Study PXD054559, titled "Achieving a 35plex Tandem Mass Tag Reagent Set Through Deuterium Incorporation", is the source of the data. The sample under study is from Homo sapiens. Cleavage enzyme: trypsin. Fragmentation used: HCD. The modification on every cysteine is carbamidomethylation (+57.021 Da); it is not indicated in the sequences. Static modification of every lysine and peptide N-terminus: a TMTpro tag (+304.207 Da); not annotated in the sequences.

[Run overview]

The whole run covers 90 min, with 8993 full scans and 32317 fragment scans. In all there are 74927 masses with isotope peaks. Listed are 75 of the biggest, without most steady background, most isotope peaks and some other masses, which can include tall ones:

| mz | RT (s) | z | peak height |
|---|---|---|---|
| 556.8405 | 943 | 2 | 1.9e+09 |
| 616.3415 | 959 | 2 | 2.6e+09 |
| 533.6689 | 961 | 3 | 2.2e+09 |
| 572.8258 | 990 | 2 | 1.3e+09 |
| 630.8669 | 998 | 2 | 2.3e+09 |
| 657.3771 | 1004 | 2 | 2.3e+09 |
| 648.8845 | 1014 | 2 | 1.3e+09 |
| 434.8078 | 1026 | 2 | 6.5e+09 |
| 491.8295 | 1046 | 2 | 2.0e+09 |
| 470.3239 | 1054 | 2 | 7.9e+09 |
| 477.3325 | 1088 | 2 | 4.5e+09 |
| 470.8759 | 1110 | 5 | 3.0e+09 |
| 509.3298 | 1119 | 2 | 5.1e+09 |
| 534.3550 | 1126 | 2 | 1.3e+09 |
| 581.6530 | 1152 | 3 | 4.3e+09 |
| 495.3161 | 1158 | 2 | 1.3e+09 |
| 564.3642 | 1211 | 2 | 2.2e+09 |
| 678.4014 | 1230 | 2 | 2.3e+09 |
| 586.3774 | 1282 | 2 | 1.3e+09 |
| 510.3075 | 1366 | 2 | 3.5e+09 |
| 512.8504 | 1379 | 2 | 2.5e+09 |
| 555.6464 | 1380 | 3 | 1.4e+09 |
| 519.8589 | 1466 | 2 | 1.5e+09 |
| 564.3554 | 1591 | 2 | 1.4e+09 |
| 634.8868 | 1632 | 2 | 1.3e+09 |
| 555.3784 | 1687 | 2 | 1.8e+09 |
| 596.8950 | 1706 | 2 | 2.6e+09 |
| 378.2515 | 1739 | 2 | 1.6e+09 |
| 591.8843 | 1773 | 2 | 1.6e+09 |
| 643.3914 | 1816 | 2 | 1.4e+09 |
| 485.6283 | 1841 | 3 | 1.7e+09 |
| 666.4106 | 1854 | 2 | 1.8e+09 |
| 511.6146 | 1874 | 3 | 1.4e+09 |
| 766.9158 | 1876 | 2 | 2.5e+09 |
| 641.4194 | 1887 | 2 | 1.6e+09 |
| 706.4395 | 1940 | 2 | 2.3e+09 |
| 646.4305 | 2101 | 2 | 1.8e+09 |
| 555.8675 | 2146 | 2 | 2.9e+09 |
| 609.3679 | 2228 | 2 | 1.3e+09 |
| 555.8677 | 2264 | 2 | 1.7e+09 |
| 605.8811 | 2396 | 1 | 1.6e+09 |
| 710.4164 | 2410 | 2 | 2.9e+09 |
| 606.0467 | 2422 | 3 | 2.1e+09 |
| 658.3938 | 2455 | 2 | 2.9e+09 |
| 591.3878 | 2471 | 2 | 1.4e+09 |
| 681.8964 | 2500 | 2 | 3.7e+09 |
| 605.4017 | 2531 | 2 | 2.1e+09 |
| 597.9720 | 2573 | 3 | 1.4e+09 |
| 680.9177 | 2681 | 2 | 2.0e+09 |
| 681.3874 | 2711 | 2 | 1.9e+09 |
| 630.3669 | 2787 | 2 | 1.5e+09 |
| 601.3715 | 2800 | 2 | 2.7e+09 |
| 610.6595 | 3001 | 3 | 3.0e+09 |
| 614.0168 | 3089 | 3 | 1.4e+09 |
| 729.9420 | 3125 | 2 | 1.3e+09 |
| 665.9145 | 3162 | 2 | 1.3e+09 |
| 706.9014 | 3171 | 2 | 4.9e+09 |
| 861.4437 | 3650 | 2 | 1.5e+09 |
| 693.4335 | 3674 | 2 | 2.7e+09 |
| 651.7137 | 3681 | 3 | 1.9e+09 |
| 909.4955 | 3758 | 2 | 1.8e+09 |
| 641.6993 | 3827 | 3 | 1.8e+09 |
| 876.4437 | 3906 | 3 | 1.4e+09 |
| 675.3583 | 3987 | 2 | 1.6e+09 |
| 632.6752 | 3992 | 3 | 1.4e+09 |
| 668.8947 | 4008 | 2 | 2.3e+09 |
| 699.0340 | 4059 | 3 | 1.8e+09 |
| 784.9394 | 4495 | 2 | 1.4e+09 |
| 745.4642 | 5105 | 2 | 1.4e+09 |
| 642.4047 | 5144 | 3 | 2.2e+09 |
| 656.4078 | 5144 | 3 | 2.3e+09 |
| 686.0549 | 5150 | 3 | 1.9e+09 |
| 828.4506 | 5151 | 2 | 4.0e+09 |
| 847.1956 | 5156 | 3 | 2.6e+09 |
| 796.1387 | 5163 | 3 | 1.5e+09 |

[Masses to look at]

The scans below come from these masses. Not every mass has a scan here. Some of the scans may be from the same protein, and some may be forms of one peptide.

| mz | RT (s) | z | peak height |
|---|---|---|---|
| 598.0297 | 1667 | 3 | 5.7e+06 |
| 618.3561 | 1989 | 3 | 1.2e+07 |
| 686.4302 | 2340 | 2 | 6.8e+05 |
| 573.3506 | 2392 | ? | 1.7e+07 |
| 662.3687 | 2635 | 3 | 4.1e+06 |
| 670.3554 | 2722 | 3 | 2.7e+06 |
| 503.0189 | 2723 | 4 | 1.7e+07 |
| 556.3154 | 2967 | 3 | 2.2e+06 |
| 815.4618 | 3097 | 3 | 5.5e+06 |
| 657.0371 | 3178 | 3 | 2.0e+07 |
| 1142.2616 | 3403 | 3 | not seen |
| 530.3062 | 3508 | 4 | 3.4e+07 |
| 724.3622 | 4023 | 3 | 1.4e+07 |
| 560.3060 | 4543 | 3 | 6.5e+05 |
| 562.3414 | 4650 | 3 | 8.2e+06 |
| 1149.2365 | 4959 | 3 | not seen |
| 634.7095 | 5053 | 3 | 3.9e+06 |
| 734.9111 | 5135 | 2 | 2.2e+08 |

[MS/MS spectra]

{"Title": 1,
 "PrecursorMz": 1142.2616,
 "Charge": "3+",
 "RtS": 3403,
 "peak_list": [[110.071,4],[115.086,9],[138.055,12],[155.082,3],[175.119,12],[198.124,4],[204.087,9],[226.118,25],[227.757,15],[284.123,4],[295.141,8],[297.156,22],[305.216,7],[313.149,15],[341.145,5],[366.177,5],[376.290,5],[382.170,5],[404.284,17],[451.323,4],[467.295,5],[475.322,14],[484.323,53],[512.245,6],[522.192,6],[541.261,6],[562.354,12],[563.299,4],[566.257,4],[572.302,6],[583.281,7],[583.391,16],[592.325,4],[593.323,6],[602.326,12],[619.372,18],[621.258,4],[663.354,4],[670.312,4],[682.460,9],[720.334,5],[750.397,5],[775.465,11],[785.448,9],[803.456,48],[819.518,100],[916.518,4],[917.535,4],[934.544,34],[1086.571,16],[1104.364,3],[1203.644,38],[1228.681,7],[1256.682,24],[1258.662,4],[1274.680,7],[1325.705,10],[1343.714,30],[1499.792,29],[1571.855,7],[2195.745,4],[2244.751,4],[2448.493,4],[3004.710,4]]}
Peptide candidates:
  VASGPSPGEGISPQSAQAPQAPGDN[Deamidated]HVVPVLR: very strong
Protein: Major vault protein (MVP, Q14764)
Peak identities:
110.07,imm. H
155.08,int(GP)
175.12,y1
198.12,int(PQ-CO)
226.12,int(PQ)
284.12,int(PGE)
295.14,int(SPQ-H2O)
297.16,int(QAP)
305.22,tag ion
313.15,int(SPQ)
341.15,int(PGEG)
376.29,a1
404.28,b1
467.30,y4-NH3
475.32,b2
484.32,y4
512.25,int(PQSAQ)
522.19,int(PGDN[Deamidated]H)
541.26,int(PGEGIS)
562.35,b3
566.26,int(PQAPGD)
583.28,int(PQSAQA)
583.39,y5
593.32,y11-H2O++
602.33,y11++
619.37,b4
621.26,int(PGDN[Deamidated]HV)
682.46,y6
750.40,y14++
775.47,a6
785.45,b6-H2O
803.46,b6
819.52,y7
934.54,y8
1086.57,b9
1203.64,y11
1228.68,a11
1256.68,b11
1274.68,y12
1325.71,b12-H2O
1343.71,b12
1499.79,y14

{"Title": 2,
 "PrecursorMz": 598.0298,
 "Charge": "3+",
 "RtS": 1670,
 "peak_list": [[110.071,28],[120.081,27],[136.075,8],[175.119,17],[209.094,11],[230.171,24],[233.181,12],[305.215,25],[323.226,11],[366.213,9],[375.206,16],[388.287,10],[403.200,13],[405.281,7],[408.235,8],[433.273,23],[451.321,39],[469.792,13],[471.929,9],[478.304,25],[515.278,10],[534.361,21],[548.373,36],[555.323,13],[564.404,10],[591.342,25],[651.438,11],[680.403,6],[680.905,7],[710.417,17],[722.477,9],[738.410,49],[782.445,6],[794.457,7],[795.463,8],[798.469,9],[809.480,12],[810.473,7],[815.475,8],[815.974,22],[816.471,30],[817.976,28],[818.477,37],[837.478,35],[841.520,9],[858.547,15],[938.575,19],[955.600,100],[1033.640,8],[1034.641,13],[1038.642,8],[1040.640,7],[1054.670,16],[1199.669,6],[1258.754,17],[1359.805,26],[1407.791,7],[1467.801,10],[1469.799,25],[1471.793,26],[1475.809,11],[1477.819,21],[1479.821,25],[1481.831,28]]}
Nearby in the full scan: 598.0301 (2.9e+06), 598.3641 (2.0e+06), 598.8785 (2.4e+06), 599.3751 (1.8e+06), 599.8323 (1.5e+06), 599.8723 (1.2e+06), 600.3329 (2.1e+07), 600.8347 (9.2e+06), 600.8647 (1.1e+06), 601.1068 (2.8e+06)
Peptide candidates:
  QTGFVPPGRPK: very strong
Protein: Exocyst complex component 3 (EXOC3, O60645)
Peak identities:
120.08,imm. F
305.22,tag ion
405.28,a1
408.24,int(PPGR)
433.27,b1
451.32,y1
469.79,y6-NH3++
478.30,y6++
548.37,y2
591.34,b3
680.40,y10++
680.91,y10++ 13C
710.42,a4
738.41,b4
809.48,a5
837.48,b5
841.52,y5-NH3
858.55,y5
938.58,y6-NH3
955.60,y6
1054.67,y7
1258.75,y9
1359.81,y10

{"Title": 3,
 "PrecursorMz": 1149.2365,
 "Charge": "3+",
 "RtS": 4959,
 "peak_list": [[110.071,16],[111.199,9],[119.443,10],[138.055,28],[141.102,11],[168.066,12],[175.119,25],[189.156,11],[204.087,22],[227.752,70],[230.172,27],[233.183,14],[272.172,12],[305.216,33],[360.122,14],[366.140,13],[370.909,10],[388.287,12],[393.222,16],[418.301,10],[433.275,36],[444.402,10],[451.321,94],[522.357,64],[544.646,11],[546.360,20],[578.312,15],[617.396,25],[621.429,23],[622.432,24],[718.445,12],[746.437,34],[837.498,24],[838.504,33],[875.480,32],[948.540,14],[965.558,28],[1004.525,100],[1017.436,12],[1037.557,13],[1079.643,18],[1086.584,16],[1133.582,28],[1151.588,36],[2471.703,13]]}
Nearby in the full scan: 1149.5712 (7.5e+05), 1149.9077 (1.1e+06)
Peptide candidates:
  QLAEEEPM[Oxidation]DTDQGNSMLSAIQSEVAK: weak
  QLAEEEPMDTDQGNSM[Oxidation]LSAIQSEVAK: weak
The site of the modification is ambiguous.
Protein: Ubiquitin carboxyl-terminal hydrolase isozyme L5 (UCHL5, Q9Y5K5)
Peak identities for the first candidate:
305.22,tag ion
360.12,int(PM[Oxidation]D)
433.28,b1
451.32,y1
522.36,y2
546.36,b2
617.40,b3
621.43,y3
718.45,a4
746.44,b4
837.50,y5
875.48,b5
948.54,y6-NH3
965.56,y6
1004.53,b6

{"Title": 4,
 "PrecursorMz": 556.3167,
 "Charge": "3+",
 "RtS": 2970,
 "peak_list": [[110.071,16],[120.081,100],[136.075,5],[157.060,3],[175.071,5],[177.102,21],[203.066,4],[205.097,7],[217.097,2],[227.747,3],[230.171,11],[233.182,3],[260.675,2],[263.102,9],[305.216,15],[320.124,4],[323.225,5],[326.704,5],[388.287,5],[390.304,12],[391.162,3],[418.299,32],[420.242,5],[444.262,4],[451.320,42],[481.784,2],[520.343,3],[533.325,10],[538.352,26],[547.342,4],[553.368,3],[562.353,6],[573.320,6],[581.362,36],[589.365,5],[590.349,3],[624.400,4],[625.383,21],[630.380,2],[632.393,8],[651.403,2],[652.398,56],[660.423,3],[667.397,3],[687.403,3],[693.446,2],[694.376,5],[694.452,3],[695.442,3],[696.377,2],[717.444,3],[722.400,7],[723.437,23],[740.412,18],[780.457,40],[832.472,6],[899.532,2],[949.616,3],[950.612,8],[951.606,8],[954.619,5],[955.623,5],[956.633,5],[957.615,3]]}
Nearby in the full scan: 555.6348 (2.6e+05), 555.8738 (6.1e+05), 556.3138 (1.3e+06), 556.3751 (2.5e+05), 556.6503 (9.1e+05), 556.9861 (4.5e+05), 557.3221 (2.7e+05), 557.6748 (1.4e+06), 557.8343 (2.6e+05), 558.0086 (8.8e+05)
Peptide candidates:
  IYAAGFDSSK: very strong
Protein: E3 ubiquitin-protein ligase pellino homolog 1 (PELI1, Q96FA3)
Peak identities:
120.08,imm. F
136.08,imm. Y
157.06,int(SS-H2O)
175.07,int(SS)
177.10,int(GF-CO)
203.07,int(DS)
205.10,int(GF)
260.68,y2-H2O++
263.10,int(FD)
305.22,tag ion
320.12,int(GFD)
390.30,a1
391.16,int(AGFD)
418.30,b1
451.32,y1
520.34,y2-H2O
538.35,y2
553.37,a2
581.36,b2
624.40,a3
625.38,y3
652.40,b3
695.44,a4
722.40,y4-H2O
723.44,b4
740.41,y4
780.46,b5

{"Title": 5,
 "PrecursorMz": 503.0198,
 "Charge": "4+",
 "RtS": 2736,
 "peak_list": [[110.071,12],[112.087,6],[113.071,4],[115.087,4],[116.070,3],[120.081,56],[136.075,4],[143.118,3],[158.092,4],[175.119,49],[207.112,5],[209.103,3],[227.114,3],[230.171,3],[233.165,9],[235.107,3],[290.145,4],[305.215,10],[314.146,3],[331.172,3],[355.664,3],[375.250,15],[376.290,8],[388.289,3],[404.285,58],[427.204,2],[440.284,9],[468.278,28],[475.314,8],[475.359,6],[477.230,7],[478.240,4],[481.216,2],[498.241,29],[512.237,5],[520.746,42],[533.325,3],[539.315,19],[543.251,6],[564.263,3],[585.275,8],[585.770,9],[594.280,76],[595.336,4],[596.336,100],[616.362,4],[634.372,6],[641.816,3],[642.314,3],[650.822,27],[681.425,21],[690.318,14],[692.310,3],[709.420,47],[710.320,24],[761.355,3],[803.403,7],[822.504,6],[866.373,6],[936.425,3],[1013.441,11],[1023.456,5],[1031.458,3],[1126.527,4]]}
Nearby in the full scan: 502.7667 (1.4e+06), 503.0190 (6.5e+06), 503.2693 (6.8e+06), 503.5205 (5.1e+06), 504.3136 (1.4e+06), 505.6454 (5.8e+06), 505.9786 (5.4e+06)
Peptide candidates:
  YAGLLFSSRPDAHDR: very strong
Protein: DNA polymerase delta catalytic subunit (POLD1, P28340)
Peak identities:
110.07,imm. H
112.09,imm. R-NH3
120.08,imm. F
136.08,imm. Y
158.09,y1-NH3
175.12,y1
207.11,int(FS-CO)
209.10,int(AH)
235.11,int(FS)
290.15,y2
305.22,tag ion
331.17,int(SSR)
355.66,y6++
427.20,y3
440.28,a1
468.28,b1
477.23,y8++
478.24,int(FSSR)
481.22,y4-NH3
498.24,y4
512.24,y9-NH3++
520.75,y9++
539.32,b2
585.28,y10-H2O++
585.77,y10-NH3++
594.28,y10++
596.34,b3
641.82,y11-H2O++
642.31,y11-NH3++
650.82,y11++
681.43,a4
692.31,y6-H2O
709.42,b4
710.32,y6
822.50,b5
936.43,y8-NH3
1023.46,y9-NH3

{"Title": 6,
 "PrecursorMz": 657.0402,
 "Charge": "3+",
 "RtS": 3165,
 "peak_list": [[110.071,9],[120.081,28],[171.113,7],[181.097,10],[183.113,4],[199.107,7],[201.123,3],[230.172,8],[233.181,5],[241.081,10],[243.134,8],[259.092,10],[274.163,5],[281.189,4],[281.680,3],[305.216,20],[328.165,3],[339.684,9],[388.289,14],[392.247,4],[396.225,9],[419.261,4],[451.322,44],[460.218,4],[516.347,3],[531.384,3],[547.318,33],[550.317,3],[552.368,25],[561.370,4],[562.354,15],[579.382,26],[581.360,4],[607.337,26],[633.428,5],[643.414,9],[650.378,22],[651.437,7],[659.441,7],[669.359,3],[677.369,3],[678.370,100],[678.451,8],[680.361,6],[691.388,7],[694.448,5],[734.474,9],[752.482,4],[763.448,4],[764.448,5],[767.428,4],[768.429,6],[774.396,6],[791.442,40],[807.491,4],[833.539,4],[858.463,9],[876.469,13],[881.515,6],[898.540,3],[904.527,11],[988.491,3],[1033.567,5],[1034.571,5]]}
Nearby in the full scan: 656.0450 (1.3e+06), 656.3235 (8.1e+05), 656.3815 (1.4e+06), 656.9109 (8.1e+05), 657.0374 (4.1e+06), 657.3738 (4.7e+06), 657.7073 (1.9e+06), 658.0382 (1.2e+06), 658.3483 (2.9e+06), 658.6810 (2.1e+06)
Peptide candidates:
  NQMLIEEEVQK: strong
Protein: Ubiquitin carboxyl-terminal hydrolase isozyme L5 (UCHL5, Q9Y5K5)
Peak identities:
281.68,y2-NH3++
305.22,tag ion
419.26,b1
451.32,y1
547.32,b2
561.37,y2-H2O
562.35,y2-NH3
579.38,y2
678.45,y3
763.45,a4
791.44,b4
807.49,y4
904.53,b5
1033.57,b6
1034.57,b6 13C

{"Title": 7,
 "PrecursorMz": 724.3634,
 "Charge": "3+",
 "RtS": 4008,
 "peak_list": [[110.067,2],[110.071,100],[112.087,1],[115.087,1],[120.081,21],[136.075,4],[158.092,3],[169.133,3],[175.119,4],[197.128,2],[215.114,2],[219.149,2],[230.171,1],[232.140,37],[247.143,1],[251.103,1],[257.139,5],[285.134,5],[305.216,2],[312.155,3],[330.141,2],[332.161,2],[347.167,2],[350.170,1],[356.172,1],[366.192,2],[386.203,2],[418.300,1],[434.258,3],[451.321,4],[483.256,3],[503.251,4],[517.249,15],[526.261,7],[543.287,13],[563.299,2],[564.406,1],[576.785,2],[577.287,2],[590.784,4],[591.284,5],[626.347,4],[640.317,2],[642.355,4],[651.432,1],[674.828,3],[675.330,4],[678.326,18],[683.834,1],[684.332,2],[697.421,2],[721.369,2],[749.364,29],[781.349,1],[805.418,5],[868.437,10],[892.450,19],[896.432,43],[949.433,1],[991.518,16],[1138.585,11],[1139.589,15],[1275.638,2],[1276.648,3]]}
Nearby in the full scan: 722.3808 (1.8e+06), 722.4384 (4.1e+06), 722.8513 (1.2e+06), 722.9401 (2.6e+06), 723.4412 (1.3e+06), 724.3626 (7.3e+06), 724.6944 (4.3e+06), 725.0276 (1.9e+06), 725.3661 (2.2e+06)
Peptide candidates:
  EEDAFHFVSYVPVN[Deamidated]GR: very strong
Protein: Ubiquitin carboxyl-terminal hydrolase isozyme L5 (UCHL5, Q9Y5K5)
Peak identities:
110.07,imm. H
112.09,imm. R-NH3
120.08,imm. F
136.08,imm. Y
158.09,y1-NH3
169.13,int(VP-CO)
175.12,y1
197.13,int(VP)
215.11,y2-NH3
219.15,int(FV-CO)
232.14,y2
247.14,int(FV)
251.10,int(SY)
257.14,int(FH-CO)
285.13,int(FH)
305.22,tag ion
312.16,int(PVN[Deamidated])
330.14,y3-NH3
332.16,int(VSY-H2O)
347.17,y3
350.17,int(VSY)
356.17,int(AFH)
434.26,b1
517.25,b6++
526.26,y5-NH3
543.29,y5
563.30,b2
590.78,b7++
591.28,b7++ 13C
640.32,b8++
642.36,y6
674.83,b9-H2O++
675.33,b9-H2O++ 13C
678.33,b3
683.83,b9++
684.33,b9++ 13C
721.37,a4
749.36,b4
805.42,y7
868.44,a5
892.45,y8
896.43,b5
991.52,y9
1138.59,y10
1139.59,y10 13C
1275.64,y11

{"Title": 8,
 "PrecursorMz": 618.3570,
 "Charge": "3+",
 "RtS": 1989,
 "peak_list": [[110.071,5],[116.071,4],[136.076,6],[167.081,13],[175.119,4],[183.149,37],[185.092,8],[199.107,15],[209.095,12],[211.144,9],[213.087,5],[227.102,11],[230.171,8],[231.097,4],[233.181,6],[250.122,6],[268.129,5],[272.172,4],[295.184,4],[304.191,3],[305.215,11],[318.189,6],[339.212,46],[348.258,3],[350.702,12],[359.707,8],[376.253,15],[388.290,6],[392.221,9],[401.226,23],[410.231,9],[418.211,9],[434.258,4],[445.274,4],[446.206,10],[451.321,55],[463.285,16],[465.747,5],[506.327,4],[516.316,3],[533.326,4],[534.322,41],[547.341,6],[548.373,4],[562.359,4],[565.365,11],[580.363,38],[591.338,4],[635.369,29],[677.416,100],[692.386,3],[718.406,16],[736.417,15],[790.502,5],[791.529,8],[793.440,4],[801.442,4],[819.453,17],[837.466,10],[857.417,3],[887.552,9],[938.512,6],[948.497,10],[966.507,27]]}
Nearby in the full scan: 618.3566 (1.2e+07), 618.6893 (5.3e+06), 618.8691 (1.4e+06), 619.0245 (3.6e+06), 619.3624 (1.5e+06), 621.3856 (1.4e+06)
Peptide candidates:
  ASATTTEPLPEK: very strong
Protein: Isoform 2 of Tumor protein D52 (TPD52, P55327-2) (or a close relative)
Peak identities:
183.15,int(PL-CO)
199.11,int(EP-CO)
211.14,int(PL)
213.09,int(TE-H2O)
227.10,int(EP)
231.10,int(TE)
305.22,tag ion
339.21,y3++
348.26,a1
376.25,b1
445.27,b2-H2O
451.32,y1
463.29,b2
506.33,a3
516.32,b3-H2O
534.32,b3
580.36,y2
635.37,b4
677.42,y3
718.41,b5-H2O
736.42,b5
790.50,y4
819.45,b6-H2O
837.47,b6
887.55,y5
938.51,a7
948.50,b7-H2O
966.51,b7

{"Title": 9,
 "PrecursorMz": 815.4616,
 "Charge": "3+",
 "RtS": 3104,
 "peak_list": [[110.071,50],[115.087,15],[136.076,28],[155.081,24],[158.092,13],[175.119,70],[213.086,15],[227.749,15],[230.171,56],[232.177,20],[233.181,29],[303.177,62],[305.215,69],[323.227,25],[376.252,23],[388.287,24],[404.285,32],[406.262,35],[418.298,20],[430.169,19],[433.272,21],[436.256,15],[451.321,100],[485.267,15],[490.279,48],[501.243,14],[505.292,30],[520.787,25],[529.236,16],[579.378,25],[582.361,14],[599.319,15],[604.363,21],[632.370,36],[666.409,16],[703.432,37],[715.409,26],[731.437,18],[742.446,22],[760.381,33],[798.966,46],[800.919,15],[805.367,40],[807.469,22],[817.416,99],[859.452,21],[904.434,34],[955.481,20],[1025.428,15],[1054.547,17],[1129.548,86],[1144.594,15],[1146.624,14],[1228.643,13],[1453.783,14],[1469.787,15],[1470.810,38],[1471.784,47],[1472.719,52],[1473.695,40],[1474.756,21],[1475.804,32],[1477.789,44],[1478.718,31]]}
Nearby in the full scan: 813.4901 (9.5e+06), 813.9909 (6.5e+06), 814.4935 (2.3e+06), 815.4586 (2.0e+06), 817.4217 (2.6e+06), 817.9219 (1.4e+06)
Peptide candidates: not identified

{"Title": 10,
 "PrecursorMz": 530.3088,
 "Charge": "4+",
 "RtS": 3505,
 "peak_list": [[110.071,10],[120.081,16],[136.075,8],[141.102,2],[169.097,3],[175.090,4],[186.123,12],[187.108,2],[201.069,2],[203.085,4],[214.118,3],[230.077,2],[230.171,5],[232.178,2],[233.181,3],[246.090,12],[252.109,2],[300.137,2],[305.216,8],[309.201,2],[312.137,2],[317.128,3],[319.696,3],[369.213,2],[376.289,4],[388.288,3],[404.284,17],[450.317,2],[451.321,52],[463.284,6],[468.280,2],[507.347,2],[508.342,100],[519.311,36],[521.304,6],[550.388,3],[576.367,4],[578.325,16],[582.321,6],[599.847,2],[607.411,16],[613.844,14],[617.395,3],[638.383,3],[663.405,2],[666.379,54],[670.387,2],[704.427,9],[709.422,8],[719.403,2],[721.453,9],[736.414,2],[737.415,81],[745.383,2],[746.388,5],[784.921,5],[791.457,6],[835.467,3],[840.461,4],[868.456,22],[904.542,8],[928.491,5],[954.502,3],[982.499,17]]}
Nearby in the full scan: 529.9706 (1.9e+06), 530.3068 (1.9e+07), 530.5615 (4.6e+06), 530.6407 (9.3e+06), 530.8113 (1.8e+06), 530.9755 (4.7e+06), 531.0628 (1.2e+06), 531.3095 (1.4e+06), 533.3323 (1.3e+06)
Peptide candidates:
  TGLSQLHNALNDVK: very strong
Protein: Exocyst complex component 3 (EXOC3, O60645)
Peak identities:
110.07,imm. H
305.22,tag ion
451.32,y1
463.28,b2
521.30,b7++
550.39,y2
576.37,b3
578.33,b8++
613.84,b9++
663.41,b4
670.39,b10++
719.40,y10-H2O++
784.92,b12++
791.46,b5
904.54,b6

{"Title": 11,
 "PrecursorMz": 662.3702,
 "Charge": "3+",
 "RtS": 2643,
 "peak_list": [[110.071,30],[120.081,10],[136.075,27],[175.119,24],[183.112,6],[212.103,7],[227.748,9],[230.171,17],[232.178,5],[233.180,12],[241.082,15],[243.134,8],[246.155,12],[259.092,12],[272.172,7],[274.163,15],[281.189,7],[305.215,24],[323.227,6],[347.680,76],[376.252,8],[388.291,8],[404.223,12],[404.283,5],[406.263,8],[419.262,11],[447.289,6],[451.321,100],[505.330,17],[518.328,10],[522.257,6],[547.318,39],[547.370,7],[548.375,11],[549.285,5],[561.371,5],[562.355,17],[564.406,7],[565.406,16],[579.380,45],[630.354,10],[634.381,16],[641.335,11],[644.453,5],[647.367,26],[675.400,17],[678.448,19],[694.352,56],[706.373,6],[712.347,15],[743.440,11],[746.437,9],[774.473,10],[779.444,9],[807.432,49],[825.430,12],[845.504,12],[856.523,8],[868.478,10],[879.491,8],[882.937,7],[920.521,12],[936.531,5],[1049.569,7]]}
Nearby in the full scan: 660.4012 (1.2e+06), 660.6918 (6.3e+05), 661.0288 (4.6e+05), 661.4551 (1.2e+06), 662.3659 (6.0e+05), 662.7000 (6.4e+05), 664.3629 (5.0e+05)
Relative to scan 6, this peptide measures about 15.99 Da heavier. Recurring here: that scan's b1, b2, y1, y2 and y3. Moved by the same mass: scan 6's b4 to 807.43, b5 to 920.52, b6 to 1049.57.
Peptide candidates:
  NQM[Oxidation]LIEEEVQK: very strong
Protein: Ubiquitin carboxyl-terminal hydrolase isozyme L5 (UCHL5, Q9Y5K5)
Peak identities:
305.22,tag ion
419.26,b1
451.32,y1
547.32,b2
561.37,y2-H2O
562.36,y2-NH3
579.38,y2
630.35,b3-CH4SO
678.45,y3
694.35,b3
743.44,b4-CH4SO
779.44,a4
807.43,b4
856.52,b5-CH4SO
920.52,b5
936.53,y5
1049.57,b6

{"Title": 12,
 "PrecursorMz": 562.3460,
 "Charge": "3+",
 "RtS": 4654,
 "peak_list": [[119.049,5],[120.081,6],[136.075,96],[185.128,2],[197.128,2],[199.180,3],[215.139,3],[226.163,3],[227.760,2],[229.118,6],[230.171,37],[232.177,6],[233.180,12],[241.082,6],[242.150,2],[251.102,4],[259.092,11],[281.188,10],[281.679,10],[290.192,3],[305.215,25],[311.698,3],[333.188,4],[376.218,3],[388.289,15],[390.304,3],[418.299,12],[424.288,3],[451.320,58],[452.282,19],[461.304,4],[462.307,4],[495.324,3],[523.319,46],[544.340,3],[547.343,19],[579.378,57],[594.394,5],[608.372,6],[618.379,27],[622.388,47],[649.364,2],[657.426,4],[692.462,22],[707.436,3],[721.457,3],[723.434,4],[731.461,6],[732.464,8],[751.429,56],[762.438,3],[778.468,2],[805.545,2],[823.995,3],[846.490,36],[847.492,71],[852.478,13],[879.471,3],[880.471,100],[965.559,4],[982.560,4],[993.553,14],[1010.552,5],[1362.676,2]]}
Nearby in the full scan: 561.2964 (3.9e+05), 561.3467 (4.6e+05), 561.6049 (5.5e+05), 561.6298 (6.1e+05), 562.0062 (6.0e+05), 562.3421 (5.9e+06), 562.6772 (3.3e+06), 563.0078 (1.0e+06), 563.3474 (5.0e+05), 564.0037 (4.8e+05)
Peptide candidates:
  FAVEEIIQK: strong
Protein: Latexin (LXN, Q9BS40)
Peak identities:
120.08,imm. F
226.16,y1++
229.12,int(VE)
241.08,int(EE-H2O)
242.15,int(IQ)
259.09,int(EE)
281.68,y2-NH3++
290.19,y2++
305.22,tag ion
424.29,a1
451.32,y1
452.28,b1
495.32,a2
523.32,b2
579.38,y2
594.39,a3
608.37,y8-H2O++
622.39,b3
692.46,y3
723.43,a4
751.43,b4
805.55,y4
852.48,a5
880.47,b5
965.56,a6
993.55,b6

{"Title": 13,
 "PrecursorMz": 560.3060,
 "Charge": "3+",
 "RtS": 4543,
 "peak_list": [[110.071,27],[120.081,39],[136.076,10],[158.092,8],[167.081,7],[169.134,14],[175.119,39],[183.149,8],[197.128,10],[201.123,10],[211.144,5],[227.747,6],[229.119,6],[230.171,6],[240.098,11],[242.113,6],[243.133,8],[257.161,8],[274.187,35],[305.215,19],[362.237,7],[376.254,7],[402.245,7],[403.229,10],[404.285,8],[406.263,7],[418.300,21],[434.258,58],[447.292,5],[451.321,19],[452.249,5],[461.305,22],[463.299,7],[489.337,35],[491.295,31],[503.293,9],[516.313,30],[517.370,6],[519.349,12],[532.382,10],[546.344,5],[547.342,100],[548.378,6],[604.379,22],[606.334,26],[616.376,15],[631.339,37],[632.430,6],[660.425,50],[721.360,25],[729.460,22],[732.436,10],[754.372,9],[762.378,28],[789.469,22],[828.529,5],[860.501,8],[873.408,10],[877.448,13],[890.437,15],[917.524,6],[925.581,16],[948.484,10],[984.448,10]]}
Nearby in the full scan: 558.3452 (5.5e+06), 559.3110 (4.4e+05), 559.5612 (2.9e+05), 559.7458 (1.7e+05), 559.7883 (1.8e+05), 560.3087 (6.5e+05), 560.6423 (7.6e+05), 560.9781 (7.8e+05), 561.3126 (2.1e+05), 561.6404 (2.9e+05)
Peptide candidates:
  ELLEQMDLEVR: very strong
Protein: Vesicle transport through interaction with t-SNAREs homolog 1A (VTI1A, Q96AJ9)
Peak identities:
158.09,y1-NH3
175.12,y1
201.12,int(DL-CO)
229.12,int(DL)
243.13,int(LE)
257.16,y2-NH3
274.19,y2
305.22,tag ion
403.23,y3
406.26,a1
434.26,b1
516.31,y4
519.35,a2
547.34,b2
631.34,y5
632.43,a3
660.43,b3
762.38,y6
789.47,b4
873.41,y7-NH3
890.44,y7
917.52,b5

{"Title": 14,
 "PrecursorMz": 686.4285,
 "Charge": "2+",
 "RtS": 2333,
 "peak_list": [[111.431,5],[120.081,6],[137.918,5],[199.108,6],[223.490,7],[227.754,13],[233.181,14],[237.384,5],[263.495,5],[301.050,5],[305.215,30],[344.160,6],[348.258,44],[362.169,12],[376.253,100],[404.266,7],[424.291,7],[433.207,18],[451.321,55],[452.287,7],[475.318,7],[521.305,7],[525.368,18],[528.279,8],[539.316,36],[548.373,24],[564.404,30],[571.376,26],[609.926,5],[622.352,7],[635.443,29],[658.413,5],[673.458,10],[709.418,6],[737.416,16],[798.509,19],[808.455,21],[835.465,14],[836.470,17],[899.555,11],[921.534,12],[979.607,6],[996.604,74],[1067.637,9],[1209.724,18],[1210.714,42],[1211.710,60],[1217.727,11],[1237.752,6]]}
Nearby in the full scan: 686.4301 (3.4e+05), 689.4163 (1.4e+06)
Peptide candidates:
  APTYALK: very strong
Protein: BAI1-associated protein 3 (BAIAP3, O94812)
Peak identities:
199.11,int(PT)
305.22,tag ion
344.16,int(PTY-H2O)
348.26,a1
362.17,int(PTY)
376.25,b1
433.21,int(PTYA)
451.32,y1
564.40,y2
635.44,y3
709.42,a4
737.42,b4
798.51,y4
808.46,b5
899.56,y5
921.53,b6
996.60,y6

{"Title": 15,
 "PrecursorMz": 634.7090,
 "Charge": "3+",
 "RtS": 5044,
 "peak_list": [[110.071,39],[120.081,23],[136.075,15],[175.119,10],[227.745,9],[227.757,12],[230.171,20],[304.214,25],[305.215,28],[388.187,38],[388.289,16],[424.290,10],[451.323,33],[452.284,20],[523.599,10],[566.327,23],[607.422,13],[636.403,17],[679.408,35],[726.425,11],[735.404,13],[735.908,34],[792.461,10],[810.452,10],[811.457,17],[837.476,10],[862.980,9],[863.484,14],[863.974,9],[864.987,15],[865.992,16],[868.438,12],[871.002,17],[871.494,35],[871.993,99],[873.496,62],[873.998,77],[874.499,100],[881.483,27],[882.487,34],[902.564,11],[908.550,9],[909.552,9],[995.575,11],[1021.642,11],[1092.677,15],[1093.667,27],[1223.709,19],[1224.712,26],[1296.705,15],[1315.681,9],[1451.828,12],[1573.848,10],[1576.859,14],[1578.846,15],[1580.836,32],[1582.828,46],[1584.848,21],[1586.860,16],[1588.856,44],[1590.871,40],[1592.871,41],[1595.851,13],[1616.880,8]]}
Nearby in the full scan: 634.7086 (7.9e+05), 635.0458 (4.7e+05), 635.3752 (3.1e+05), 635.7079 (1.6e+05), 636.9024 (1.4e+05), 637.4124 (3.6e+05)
Peptide candidates:
  FNLMAIVSDRK: very strong
Protein: Ubiquitin carboxyl-terminal hydrolase isozyme L5 (UCHL5, Q9Y5K5)
Peak identities:
120.08,imm. F
304.21,y2++
305.22,tag ion
424.29,a1
451.32,y1
452.28,b1
566.33,b2
607.42,y2
679.41,b3
792.46,y4-NH3
810.45,b4
863.48,b5-H2O
881.48,b5
908.55,y5
909.55,y5 13C
1021.64,y6
1092.68,y7
1223.71,y8
1224.71,y8 13C
1451.83,b10

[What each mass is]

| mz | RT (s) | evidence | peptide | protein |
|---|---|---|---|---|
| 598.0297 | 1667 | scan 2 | QTGFVPPGRPK | EXOC3 |
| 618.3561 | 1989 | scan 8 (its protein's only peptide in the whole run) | ASATTTEPLPEK | TPD52 (or a close relative) (rests on one peptide) |
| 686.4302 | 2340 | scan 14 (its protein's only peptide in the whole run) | APTYALK | BAIAP3 (rests on one peptide) |
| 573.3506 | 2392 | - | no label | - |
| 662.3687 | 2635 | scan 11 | NQM[Oxidation]LIEEEVQK | UCHL5 |
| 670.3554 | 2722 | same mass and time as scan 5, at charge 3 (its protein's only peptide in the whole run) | YAGLLFSSRPDAHDR | POLD1 (rests on one peptide) |
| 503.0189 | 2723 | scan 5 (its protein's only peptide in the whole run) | YAGLLFSSRPDAHDR | POLD1 (rests on one peptide) |
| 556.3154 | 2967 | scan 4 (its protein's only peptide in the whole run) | IYAAGFDSSK | PELI1 (rests on one peptide) |
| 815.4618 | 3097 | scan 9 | no label | - |
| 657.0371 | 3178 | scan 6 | NQMLIEEEVQK | UCHL5 |
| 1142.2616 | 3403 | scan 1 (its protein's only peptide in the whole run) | VASGPSPGEGISPQSAQAPQAPGDN[Deamidated]HVVPVLR | MVP (rests on one peptide) |
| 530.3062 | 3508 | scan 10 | TGLSQLHNALNDVK | EXOC3 |
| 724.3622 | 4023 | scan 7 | EEDAFHFVSYVPVN[Deamidated]GR | UCHL5 |
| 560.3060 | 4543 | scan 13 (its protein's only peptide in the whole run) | ELLEQMDLEVR | VTI1A (rests on one peptide) |
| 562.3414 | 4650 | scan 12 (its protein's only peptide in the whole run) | FAVEEIIQK | LXN (rests on one peptide) |
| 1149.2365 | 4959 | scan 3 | QLAEEEPM[Oxidation]DTDQGNSMLSAIQSEVAK (site uncertain) | UCHL5 |
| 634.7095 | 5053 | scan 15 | FNLMAIVSDRK | UCHL5 |
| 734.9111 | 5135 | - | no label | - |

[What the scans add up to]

- Scans 2 and 10: 2 peptides of Exocyst complex component 3 (EXOC3, O60645). These scans cover residues 60-73 and 232-242 of its 745 residues.
- Scans 3, 6, 7, 11 and 15: 4 peptides of Ubiquitin carboxyl-terminal hydrolase isozyme L5 (UCHL5, Q9Y5K5). These scans cover residues 159-174, 218-228 and 241-277 of its 329 residues.